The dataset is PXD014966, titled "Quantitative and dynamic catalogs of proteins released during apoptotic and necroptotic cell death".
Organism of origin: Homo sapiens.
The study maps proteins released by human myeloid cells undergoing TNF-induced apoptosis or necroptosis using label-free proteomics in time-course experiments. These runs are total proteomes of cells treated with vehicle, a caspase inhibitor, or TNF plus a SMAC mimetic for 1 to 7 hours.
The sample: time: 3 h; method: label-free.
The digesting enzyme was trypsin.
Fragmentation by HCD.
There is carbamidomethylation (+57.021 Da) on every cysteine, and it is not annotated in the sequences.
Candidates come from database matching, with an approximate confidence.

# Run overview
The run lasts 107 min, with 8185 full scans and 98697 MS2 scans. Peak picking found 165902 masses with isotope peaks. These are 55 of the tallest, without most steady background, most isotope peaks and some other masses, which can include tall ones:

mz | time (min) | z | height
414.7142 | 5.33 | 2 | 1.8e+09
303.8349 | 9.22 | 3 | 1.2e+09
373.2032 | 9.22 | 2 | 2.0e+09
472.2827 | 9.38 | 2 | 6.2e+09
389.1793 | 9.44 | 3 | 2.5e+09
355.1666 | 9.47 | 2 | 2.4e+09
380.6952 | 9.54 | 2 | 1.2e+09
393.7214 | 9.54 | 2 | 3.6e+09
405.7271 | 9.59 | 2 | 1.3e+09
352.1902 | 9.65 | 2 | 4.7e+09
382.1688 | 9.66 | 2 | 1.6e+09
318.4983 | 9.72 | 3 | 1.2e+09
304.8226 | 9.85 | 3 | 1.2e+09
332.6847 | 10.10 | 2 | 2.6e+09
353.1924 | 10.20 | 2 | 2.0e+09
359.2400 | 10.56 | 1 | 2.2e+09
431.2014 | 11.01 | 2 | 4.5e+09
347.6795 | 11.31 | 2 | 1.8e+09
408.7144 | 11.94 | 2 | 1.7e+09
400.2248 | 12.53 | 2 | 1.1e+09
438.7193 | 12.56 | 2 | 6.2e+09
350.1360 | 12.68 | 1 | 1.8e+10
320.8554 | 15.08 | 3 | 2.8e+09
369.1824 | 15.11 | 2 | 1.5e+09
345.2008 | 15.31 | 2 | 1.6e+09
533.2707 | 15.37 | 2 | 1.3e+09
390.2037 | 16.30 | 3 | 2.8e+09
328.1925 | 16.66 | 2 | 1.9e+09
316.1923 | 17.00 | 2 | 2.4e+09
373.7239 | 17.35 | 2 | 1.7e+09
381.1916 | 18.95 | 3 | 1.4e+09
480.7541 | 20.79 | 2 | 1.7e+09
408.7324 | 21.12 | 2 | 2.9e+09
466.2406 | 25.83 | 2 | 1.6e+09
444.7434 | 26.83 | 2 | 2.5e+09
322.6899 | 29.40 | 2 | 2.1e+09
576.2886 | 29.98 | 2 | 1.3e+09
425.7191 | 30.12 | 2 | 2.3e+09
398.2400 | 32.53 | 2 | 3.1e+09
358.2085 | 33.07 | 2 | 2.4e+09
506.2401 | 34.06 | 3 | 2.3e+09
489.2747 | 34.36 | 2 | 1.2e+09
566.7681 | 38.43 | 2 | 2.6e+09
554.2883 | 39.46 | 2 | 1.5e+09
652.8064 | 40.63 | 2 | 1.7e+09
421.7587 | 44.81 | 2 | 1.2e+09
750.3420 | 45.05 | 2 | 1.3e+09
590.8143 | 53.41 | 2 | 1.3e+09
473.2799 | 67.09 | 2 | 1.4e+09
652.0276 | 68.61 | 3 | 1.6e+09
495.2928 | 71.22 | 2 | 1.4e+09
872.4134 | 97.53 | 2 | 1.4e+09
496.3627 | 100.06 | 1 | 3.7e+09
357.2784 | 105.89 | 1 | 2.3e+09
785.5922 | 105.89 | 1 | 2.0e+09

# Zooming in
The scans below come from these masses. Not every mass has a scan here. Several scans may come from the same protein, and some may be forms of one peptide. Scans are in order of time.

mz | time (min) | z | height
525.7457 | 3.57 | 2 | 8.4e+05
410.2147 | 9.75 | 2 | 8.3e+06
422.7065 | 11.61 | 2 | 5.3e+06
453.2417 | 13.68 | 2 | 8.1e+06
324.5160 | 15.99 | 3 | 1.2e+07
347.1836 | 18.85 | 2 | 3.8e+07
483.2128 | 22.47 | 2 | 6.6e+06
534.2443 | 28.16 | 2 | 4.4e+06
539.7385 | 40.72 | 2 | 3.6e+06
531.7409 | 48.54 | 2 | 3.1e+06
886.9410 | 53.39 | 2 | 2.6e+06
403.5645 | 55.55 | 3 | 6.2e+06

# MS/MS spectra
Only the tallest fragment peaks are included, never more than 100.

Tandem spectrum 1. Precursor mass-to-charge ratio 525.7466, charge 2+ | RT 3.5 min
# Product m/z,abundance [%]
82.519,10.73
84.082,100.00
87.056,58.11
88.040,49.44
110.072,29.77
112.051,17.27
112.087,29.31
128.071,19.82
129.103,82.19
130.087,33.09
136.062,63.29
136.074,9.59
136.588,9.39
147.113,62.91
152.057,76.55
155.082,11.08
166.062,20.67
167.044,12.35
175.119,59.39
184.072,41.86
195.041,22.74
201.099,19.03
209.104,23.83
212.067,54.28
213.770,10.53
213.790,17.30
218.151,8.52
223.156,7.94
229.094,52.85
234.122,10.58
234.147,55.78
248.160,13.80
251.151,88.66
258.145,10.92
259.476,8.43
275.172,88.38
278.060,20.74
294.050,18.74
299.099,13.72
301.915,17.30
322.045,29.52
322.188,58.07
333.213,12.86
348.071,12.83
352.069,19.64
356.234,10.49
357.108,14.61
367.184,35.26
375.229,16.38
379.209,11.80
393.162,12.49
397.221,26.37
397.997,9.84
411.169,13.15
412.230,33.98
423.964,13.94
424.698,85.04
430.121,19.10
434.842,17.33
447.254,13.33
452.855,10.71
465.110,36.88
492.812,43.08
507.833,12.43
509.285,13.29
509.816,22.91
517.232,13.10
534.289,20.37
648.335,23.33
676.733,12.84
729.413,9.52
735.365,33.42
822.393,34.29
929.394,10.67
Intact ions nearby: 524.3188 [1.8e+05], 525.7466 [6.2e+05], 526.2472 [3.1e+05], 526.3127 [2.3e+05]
Match: NNSSNSNVSK
ID confidence: 99%
Peak annotations: 84.08 is K-NH3 immonium; 87.06 is a1; 129.10 is y1-H2O; 130.09 is y1-NH3; 147.11 is y1; 201.10 is a2; 212.07 is b2-NH3; 229.09 is b2; 234.15 is y2; 299.10 is b3-NH3; 333.21 is y3; 447.25 is y4; 517.23 is p-NH3²⁺; 534.29 is y5; 648.34 is y6; 735.37 is y7; 822.39 is y8

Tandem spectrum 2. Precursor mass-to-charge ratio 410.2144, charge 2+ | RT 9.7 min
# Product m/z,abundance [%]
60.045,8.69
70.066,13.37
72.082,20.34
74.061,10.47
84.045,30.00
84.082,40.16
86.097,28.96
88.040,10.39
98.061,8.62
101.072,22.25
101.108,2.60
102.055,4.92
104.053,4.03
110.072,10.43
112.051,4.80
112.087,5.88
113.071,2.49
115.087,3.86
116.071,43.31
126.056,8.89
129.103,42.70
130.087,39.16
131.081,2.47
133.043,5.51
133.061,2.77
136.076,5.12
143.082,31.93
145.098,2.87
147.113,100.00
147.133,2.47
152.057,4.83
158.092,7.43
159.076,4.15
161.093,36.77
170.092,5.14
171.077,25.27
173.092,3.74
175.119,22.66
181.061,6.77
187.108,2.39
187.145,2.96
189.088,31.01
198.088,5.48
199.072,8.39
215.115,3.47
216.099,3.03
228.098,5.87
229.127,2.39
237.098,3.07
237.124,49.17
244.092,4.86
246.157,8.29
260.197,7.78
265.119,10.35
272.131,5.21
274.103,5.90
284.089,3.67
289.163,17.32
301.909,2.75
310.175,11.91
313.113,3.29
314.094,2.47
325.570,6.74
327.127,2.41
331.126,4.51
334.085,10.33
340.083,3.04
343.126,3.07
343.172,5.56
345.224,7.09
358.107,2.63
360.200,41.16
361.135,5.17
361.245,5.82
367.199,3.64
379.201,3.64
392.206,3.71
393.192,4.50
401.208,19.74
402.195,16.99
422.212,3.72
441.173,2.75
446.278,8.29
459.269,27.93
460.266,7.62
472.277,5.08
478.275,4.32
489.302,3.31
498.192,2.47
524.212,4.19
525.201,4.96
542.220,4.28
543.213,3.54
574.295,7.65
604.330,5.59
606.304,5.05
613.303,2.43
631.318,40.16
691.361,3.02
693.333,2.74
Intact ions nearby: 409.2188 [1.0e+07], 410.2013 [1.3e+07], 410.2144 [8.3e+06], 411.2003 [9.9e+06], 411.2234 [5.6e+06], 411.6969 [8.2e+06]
Match: QSDQTIK
ID confidence: 99%
Peak annotations: 60.05 is S immonium; 74.06 is T immonium; 84.05 is Q-NH3 immonium; 84.08 is K-NH3 immonium; 86.10 is L/I immonium; 88.04 is D immonium; 101.07 is a1; 101.11 is K immonium; 129.10 is y1-H2O; 130.09 is y1-NH3; 147.11 is y1; 198.09 is b2-H2O; 199.07 is b2-NH3; 216.10 is b2; 260.20 is y2; 313.11 is b3-H2O; 331.13 is b3; 361.25 is y3; 401.21 is p-H2O²⁺; 441.17 is b4-H2O; 472.28 is y4-NH3; 489.30 is y4; 542.22 is b5-H2O; 604.33 is y5; 691.36 is y6

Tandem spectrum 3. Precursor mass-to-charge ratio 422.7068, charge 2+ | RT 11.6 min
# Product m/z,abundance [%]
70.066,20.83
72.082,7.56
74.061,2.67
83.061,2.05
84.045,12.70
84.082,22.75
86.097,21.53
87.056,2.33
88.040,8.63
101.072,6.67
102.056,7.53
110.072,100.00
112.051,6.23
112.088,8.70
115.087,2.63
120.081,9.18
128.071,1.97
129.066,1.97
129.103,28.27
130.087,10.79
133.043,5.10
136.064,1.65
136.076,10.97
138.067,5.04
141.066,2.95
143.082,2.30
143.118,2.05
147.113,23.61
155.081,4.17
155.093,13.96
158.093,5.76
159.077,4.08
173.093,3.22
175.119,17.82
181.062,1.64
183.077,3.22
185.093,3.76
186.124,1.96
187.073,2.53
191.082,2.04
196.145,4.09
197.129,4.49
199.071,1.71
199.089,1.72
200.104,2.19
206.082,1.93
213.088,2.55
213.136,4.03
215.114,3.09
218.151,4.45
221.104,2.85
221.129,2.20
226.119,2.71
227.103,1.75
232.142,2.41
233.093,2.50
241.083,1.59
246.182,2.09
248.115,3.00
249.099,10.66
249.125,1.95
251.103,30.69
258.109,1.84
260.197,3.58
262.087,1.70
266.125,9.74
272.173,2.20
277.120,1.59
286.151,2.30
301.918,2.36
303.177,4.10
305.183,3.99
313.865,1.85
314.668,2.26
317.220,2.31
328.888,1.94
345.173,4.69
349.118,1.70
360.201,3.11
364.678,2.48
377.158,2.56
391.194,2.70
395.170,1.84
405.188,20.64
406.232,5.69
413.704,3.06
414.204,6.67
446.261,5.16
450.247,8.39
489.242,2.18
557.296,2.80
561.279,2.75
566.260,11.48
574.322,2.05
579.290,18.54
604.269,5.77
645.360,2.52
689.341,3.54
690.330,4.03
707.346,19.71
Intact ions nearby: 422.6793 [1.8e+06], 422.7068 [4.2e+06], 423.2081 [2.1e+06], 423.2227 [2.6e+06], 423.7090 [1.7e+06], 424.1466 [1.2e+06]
Match: HQEFAGR
ID confidence: 99%
Peak annotations: 84.05 is E-H2O immonium; 101.07 is Q immonium; 102.06 is E immonium; 110.07 is H immonium; 112.09 is R-NH3 immonium; 120.08 is F immonium; 158.09 is y1-NH3; 175.12 is y1; 215.11 is y2-NH3; 232.14 is y2; 248.12 is b2-H2O; 249.10 is b2-NH3; 266.13 is b2; 286.15 is y3-NH3; 303.18 is y3; 345.17 is y6-H2O²⁺; 377.16 is b3-H2O; 395.17 is b3; 413.70 is p-H2O²⁺; 450.25 is y4; 561.28 is y5-H2O; 579.29 is y5; 689.34 is y6-H2O; 690.33 is y6-NH3; 707.35 is y6
Likely co-fragmented peptide: EAAQEAVK (2+, m/z 423.22): 147.11 is y1; 246.18 is y2; 317.22 is y3; 446.26 is y4; 574.32 is y5; 645.36 is y6

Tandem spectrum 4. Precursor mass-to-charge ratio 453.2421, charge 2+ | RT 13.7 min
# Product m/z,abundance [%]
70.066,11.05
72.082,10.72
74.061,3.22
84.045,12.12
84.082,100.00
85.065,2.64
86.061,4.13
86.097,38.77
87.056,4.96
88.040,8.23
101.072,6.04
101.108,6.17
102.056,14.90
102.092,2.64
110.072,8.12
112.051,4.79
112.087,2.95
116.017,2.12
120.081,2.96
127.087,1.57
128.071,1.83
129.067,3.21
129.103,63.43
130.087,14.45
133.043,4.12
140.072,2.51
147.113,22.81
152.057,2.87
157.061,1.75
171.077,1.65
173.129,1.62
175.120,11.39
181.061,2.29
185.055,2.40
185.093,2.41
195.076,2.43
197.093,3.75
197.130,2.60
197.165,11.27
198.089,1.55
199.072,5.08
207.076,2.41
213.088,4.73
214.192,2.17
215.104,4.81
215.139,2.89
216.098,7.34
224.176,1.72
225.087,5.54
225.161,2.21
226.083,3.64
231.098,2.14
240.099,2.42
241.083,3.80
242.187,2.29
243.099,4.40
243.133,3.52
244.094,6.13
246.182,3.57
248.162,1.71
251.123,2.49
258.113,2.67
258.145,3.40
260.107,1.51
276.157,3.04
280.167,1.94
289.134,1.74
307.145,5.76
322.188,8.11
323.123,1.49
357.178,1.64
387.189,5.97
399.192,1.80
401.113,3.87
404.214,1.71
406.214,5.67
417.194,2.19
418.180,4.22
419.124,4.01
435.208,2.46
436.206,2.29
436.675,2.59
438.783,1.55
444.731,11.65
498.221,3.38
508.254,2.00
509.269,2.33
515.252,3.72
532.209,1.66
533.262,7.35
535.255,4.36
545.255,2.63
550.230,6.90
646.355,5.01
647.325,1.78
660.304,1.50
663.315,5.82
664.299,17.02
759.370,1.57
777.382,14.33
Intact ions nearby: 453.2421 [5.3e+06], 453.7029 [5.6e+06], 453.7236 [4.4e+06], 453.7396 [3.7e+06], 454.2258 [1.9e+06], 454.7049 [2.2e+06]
Match: KIEECVK
ID confidence: 99%
Peak annotations: 72.08 is V immonium; 84.05 is E-H2O immonium; 84.08 is K-NH3 immonium; 86.10 is L/I immonium; 101.11 is a1; 102.06 is E immonium; 129.10 is y1-H2O; 130.09 is y1-NH3; 133.04 is C(cam) immonium; 147.11 is y1; 214.19 is a2; 224.18 is b2-H2O; 225.16 is b2-NH3; 242.19 is b2; 246.18 is y2; 401.11 is int. EEC-H2O; 406.21 is y3; 419.12 is int. EEC; 444.73 is p-NH3²⁺; 532.21 is int. IEEC; 535.26 is y4; 660.30 is b5; 664.30 is y5; 759.37 is b6; 777.38 is y6

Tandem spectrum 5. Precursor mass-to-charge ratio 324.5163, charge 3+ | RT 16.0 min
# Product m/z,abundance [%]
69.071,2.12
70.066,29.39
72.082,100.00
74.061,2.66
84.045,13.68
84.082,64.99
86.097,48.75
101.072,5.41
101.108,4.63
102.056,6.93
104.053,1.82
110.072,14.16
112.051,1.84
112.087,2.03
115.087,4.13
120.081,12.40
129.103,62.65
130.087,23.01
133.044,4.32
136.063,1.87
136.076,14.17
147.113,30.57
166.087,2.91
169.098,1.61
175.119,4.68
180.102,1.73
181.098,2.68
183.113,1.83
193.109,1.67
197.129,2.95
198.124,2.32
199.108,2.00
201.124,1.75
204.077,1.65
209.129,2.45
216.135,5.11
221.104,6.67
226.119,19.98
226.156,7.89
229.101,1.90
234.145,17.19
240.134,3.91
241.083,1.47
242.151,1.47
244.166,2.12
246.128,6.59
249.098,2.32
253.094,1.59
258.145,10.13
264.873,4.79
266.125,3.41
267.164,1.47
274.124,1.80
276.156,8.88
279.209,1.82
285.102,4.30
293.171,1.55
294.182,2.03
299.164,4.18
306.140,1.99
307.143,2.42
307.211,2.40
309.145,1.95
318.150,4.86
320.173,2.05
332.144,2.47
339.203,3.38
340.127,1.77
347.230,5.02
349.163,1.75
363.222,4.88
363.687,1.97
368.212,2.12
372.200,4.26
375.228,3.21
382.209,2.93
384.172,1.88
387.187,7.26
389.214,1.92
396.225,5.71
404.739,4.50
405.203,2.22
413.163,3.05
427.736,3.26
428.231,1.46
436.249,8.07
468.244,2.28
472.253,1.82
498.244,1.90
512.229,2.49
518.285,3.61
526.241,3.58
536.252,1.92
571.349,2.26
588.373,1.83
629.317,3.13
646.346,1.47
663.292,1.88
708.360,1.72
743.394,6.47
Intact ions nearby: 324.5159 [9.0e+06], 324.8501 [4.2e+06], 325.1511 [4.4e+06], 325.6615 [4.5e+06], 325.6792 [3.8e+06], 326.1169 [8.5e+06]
Match: VM[+15.9949]HQIISK
ID confidence: 99%
Peak annotations: 72.08 is V immonium; 74.06 is y1²⁺; 84.05 is Q-NH3 immonium; 84.08 is K-NH3 immonium; 86.10 is L/I immonium; 101.07 is Q immonium; 101.11 is K immonium; 104.05 is M immonium; 110.07 is H immonium; 129.10 is y1-H2O; 130.09 is y1-NH3; 147.11 is y1; 183.11 is b2-CH4SO; 216.14 is y2-H2O; 229.10 is b2-H2O; 234.15 is y2; 320.17 is b3-CH4SO; 347.23 is y3; 363.22 is y6²⁺; 384.17 is b3; 413.16 is int. M[+15.9949]HQ; 427.74 is y7-H2O²⁺; 512.23 is b4; 571.35 is y5-NH3; 588.37 is y5

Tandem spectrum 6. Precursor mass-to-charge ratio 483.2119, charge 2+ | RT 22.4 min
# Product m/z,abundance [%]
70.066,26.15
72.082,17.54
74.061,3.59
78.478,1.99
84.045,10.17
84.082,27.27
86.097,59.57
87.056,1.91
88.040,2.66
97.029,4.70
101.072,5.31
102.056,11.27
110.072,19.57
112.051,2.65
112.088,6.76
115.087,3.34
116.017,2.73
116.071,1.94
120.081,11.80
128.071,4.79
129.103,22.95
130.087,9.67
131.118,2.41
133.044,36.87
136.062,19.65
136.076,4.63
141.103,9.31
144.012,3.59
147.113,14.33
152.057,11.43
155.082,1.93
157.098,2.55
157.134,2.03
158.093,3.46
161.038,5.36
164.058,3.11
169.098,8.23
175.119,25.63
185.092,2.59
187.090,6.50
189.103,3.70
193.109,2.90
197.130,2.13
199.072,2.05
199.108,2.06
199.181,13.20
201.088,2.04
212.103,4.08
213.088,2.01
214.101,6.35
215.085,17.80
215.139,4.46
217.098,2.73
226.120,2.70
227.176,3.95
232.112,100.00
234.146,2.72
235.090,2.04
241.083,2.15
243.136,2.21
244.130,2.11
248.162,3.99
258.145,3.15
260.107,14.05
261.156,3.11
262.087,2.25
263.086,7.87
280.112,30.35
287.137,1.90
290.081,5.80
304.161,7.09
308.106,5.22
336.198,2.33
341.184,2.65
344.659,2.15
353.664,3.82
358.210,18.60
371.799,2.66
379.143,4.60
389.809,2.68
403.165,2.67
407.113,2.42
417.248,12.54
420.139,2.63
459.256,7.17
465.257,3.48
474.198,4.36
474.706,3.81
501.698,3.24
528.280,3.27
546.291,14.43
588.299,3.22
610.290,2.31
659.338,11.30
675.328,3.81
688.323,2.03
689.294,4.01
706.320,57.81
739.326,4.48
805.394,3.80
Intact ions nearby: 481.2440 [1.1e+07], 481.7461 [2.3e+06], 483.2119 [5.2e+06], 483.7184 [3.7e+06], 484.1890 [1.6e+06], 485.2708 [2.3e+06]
Match: CVCEIER
ID confidence: 99%
Peak annotations: 72.08 is V immonium; 84.05 is E-H2O immonium; 86.10 is L/I immonium; 102.06 is E immonium; 112.09 is R-NH3 immonium; 133.04 is a1; 158.09 is y1-NH3; 175.12 is y1; 215.14 is int. EI-CO; 232.11 is a2; 243.14 is int. EI; 260.11 is b2; 262.09 is int. CE-CO; 287.14 is y2-NH3; 290.08 is int. CE; 304.16 is y2; 344.66 is y5-H2O²⁺; 353.66 is y5²⁺; 403.17 is int. CEI; 417.25 is y3; 420.14 is b3; 474.71 is p-NH3²⁺; 528.28 is y4-H2O; 546.29 is y4; 689.29 is y5-NH3; 706.32 is y5; 805.39 is y6

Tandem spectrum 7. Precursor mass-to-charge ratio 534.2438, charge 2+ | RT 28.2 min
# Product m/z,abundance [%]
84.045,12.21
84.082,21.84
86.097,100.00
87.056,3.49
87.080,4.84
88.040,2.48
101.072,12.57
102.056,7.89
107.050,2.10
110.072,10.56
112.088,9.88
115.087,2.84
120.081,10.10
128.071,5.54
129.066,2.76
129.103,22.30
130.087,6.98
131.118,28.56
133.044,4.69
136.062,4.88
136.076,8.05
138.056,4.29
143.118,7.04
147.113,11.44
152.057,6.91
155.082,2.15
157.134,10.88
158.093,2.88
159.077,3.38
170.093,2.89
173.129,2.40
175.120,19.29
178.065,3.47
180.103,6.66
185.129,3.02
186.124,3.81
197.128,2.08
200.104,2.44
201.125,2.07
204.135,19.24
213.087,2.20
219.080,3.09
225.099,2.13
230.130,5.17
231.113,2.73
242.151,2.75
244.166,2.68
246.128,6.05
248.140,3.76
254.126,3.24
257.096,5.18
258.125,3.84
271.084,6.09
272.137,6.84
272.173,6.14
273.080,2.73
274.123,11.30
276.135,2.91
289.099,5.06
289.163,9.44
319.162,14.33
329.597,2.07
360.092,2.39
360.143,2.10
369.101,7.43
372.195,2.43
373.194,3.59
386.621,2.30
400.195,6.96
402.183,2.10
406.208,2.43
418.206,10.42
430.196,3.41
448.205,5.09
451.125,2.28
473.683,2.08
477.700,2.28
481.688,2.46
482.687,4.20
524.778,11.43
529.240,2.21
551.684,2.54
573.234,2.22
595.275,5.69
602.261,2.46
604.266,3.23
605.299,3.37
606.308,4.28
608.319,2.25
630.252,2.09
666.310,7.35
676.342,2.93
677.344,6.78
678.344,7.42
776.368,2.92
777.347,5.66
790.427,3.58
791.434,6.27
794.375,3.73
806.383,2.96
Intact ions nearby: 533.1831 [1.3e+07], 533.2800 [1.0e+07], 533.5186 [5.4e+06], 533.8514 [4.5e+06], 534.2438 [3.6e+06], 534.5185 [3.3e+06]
Match: LCQAFEN[+0.9840]GK
ID confidence: 99%
Peak annotations: 84.05 is E-H2O immonium; 84.08 is K-NH3 immonium; 86.10 is L/I immonium; 101.07 is Q immonium; 102.06 is E immonium; 120.08 is F immonium; 129.10 is y1-H2O; 130.09 is y1-NH3; 133.04 is C(cam) immonium; 147.11 is y1; 186.12 is y2-H2O; 204.14 is y2; 246.13 is a2; 274.12 is b2; 319.16 is y3; 402.18 is b3; 430.20 is y4-H2O; 448.21 is y4; 477.70 is y8²⁺; 595.28 is y5; 666.31 is y6; 777.35 is y7-NH3; 794.38 is y7

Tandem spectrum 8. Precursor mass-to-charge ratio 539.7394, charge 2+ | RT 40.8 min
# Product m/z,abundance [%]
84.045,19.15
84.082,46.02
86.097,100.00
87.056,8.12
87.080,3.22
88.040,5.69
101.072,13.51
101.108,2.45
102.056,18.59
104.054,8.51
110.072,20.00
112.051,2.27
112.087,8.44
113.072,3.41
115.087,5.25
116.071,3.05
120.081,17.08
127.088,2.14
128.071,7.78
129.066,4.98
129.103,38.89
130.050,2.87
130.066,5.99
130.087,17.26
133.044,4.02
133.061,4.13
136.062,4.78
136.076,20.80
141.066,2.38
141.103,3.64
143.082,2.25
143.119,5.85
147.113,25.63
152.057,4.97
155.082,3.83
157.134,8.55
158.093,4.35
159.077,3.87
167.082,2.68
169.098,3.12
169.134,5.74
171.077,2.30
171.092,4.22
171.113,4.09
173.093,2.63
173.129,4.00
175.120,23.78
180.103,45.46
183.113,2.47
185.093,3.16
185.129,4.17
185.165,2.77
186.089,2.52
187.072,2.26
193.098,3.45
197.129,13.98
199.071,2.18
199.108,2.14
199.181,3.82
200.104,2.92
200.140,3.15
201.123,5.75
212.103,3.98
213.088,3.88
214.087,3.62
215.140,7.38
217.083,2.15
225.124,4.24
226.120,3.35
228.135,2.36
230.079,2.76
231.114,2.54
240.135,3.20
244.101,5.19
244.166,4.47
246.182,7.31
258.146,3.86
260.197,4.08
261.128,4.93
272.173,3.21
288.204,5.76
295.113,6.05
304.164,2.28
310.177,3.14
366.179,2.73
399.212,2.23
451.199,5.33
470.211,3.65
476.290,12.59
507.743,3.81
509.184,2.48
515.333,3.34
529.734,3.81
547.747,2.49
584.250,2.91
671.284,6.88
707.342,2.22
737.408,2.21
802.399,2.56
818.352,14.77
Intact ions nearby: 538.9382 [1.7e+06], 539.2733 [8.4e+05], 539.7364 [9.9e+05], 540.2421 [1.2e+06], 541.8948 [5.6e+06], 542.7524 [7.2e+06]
Match: LM[+15.9949]FSNCYK
ID confidence: 99%
Peak annotations: 84.08 is K-NH3 immonium; 86.10 is L/I immonium; 87.06 is N immonium; 101.11 is K immonium; 104.05 is M immonium; 120.08 is F immonium; 129.10 is y1-H2O; 130.09 is y1-NH3; 133.04 is C(cam) immonium; 136.08 is Y immonium; 147.11 is y1; 197.13 is b2-CH4SO; 261.13 is b2; 310.18 is y2; 470.21 is y3; 507.74 is p-CH4SO²⁺; 509.18 is int. FSNC; 584.25 is y4; 671.28 is y5; 818.35 is y6

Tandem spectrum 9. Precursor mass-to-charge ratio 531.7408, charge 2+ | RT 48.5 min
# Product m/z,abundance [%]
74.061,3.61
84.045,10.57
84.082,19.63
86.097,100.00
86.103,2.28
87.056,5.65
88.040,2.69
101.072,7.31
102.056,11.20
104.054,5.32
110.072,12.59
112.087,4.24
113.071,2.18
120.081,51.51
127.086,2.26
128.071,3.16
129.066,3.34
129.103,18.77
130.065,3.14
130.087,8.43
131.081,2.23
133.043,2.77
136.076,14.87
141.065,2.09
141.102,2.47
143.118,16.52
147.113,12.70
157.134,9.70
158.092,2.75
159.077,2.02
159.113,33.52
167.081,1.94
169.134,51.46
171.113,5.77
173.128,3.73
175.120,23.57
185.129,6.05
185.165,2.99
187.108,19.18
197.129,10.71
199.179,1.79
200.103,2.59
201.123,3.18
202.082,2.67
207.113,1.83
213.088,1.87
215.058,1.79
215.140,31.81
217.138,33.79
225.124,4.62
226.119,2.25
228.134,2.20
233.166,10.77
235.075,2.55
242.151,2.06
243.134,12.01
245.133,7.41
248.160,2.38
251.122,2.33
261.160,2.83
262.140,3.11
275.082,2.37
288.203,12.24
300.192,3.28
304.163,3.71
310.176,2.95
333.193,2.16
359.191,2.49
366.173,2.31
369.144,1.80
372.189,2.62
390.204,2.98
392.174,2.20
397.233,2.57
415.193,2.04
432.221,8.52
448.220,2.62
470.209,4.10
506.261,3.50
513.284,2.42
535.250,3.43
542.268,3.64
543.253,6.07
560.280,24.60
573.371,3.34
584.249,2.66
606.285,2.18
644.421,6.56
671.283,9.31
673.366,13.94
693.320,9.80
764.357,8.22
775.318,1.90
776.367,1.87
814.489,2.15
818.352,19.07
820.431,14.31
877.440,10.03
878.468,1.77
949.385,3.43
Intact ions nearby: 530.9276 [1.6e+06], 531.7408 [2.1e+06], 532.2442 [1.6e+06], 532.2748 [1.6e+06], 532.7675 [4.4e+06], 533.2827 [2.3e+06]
Against scan 8, this peptide measures about 16.00 Da lighter. The peaks in common include scan 8's y1, y2, y3, y4, y5 and y6. Shifted by that mass: that scan's b2 to 245.13.
Match: LMFSNCYK
ID confidence: 99%
Peak annotations: 84.08 is K-NH3 immonium; 86.10 is L/I immonium; 87.06 is N immonium; 104.05 is M immonium; 120.08 is F immonium; 129.10 is y1-H2O; 130.09 is y1-NH3; 133.04 is C(cam) immonium; 136.08 is Y immonium; 147.11 is y1; 217.14 is a2; 245.13 is b2; 310.18 is y2; 470.21 is y3; 584.25 is y4; 671.28 is y5; 818.35 is y6; 949.39 is y7

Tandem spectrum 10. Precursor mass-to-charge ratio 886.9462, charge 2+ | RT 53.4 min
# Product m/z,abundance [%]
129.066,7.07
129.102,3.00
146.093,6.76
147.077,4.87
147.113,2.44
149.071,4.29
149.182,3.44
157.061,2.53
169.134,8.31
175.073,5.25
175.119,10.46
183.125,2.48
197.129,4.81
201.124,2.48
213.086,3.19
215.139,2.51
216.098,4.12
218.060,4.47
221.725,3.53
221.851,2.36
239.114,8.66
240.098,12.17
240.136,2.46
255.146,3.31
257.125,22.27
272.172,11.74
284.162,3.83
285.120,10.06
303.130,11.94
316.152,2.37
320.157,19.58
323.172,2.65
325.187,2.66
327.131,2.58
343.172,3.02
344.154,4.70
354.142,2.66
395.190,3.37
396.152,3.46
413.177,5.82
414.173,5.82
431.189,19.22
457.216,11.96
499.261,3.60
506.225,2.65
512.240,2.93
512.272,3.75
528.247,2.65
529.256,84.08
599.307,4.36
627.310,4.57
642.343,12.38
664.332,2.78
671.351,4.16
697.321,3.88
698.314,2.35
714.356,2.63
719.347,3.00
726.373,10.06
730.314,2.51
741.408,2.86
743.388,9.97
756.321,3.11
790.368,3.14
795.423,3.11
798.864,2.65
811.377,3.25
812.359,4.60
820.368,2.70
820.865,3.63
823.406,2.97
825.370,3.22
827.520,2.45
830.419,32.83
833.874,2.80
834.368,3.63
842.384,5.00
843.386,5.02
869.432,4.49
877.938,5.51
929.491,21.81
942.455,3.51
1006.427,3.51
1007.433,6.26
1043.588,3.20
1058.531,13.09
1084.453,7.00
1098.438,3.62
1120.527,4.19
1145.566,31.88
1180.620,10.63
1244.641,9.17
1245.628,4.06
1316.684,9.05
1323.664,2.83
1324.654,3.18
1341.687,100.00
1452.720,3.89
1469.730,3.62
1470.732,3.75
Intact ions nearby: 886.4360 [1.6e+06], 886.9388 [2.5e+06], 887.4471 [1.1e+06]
Match: SSQQPVSEVSTIPCPR as its M+1 isotope
ID confidence: 90%
Peak annotations: 147.08 is a2; 157.06 is b2-H2O; 169.13 is int. PV-CO; 175.07 is b2; 175.12 is y1; 197.13 is int. PV; 215.14 is int. TI; 216.10 is int. SQ; 255.15 is y2-NH3; 257.13 is int. QQ; 272.17 is y2; 284.16 is int. PVS; 285.12 is b3-H2O; 303.13 is b3; 316.15 is int. VSE; 325.19 is int. QPV; 344.15 is int. SQQ; 413.18 is b4-H2O; 431.19 is b4; 512.27 is int. PVSEV; 528.25 is b5; 529.26 is y4; 599.31 is int. PVSEVS; 627.31 is b6; 642.34 is y5; 671.35 is y12²⁺; 697.32 is b7-NH3; 743.39 is y6; 825.37 is b8-H2O; 830.42 is y7; 843.39 is b8; 929.49 is y8; 942.46 is b9; 1058.53 is y9; 1145.57 is y10; 1244.64 is y11; 1324.65 is y12-NH3; 1341.69 is y12; 1452.72 is y13-NH3

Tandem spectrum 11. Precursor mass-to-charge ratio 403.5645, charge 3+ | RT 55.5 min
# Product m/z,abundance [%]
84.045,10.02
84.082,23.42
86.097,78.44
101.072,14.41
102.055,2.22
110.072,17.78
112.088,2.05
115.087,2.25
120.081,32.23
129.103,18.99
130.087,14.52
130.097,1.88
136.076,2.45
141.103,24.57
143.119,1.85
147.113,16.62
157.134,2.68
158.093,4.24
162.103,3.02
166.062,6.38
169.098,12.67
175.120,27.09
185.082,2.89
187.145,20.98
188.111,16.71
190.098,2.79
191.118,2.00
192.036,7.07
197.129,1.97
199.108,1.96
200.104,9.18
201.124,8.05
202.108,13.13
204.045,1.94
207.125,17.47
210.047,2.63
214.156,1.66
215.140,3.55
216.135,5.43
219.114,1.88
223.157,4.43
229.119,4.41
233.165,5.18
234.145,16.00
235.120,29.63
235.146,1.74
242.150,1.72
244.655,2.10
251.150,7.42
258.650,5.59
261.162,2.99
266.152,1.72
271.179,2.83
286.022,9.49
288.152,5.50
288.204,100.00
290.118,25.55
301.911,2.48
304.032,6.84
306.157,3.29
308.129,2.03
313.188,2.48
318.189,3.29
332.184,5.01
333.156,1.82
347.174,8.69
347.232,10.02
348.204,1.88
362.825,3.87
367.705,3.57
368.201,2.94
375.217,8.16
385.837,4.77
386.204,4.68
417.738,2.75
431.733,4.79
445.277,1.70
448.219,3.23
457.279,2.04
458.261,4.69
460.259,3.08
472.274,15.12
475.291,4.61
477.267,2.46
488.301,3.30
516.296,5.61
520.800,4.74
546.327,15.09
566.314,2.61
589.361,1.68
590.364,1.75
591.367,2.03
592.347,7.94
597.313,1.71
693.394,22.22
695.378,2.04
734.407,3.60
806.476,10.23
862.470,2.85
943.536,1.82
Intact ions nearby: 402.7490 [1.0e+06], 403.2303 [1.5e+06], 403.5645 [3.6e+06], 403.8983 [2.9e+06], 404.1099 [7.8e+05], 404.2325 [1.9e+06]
Match: PAPHLFAQLSK
ID confidence: 99%
Peak annotations: 84.05 is Q-NH3 immonium; 84.08 is K-NH3 immonium; 86.10 is L/I immonium; 101.07 is Q immonium; 110.07 is H immonium; 120.08 is F immonium; 129.10 is y1-H2O; 130.09 is y1-NH3; 141.10 is a2; 147.11 is y1; 169.10 is b2; 191.12 is int. FA-CO; 200.10 is int. AQ; 201.12 is int. LS; 202.11 is b4²⁺; 207.13 is int. PH-CO; 214.16 is int. QL-CO; 216.14 is y2-H2O; 219.11 is int. FA; 223.16 is int. HL-CO; 233.17 is int. LF-CO; 234.15 is y2; 235.12 is int. PH; 242.15 is int. QL; 251.15 is int. HL; 258.65 is b5²⁺; 261.16 is int. LF; 266.15 is b3; 306.16 is int. APH; 313.19 is int. AQL; 332.18 is b6²⁺; 347.17 is int. FAQ; 347.23 is y3; 348.20 is int. PHL; 367.71 is b7²⁺; 431.73 is b8²⁺; 457.28 is y4-H2O; 458.26 is y4-NH3; 460.26 is int. LFAQ; 472.27 is y8²⁺; 475.29 is y4; 488.30 is a5; 516.30 is b5; 520.80 is y9²⁺; 546.33 is y5; 566.31 is int. PHLFA; 693.39 is y6; 734.41 is b7; 806.48 is y7; 862.47 is b8; 943.54 is y8

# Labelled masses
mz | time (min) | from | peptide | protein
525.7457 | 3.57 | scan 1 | NNSSNSNVSK | BRD4
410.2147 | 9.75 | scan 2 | QSDQTIK | ARHGAP45
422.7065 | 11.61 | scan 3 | HQEFAGR | INTS13
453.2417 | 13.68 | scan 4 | KIEECVK | MRPS18A
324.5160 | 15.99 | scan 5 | VM[+15.9949]HQIISK | ARHGAP45
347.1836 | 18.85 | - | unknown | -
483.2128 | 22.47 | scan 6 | CVCEIER | ARHGAP45
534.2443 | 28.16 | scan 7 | LCQAFEN[+0.9840]GK | ARHGAP45
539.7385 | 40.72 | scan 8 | LM[+15.9949]FSNCYK | BRD4 (or a close relative)
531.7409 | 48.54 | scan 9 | LMFSNCYK | BRD4 (or a close relative)
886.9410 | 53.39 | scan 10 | SSQQPVSEVSTIPCPR as its M+1 isotope | -
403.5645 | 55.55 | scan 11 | PAPHLFAQLSK | CNOT1

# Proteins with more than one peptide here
- Scans 1, 8 and 9: 2 peptides of Bromodomain-containing protein 4 (BRD4, O60885). These scans cover residues 424-431 and 576-585 of its 1362 residues. 1 of the peptides could also come from a close relative.
- Scans 2, 5, 6 and 7: 4 peptides of Rho GTPase-activating protein 45 (ARHGAP45, Q92619). These scans cover residues 160-167, 497-503, 781-787 and 808-816 of its 1136 residues.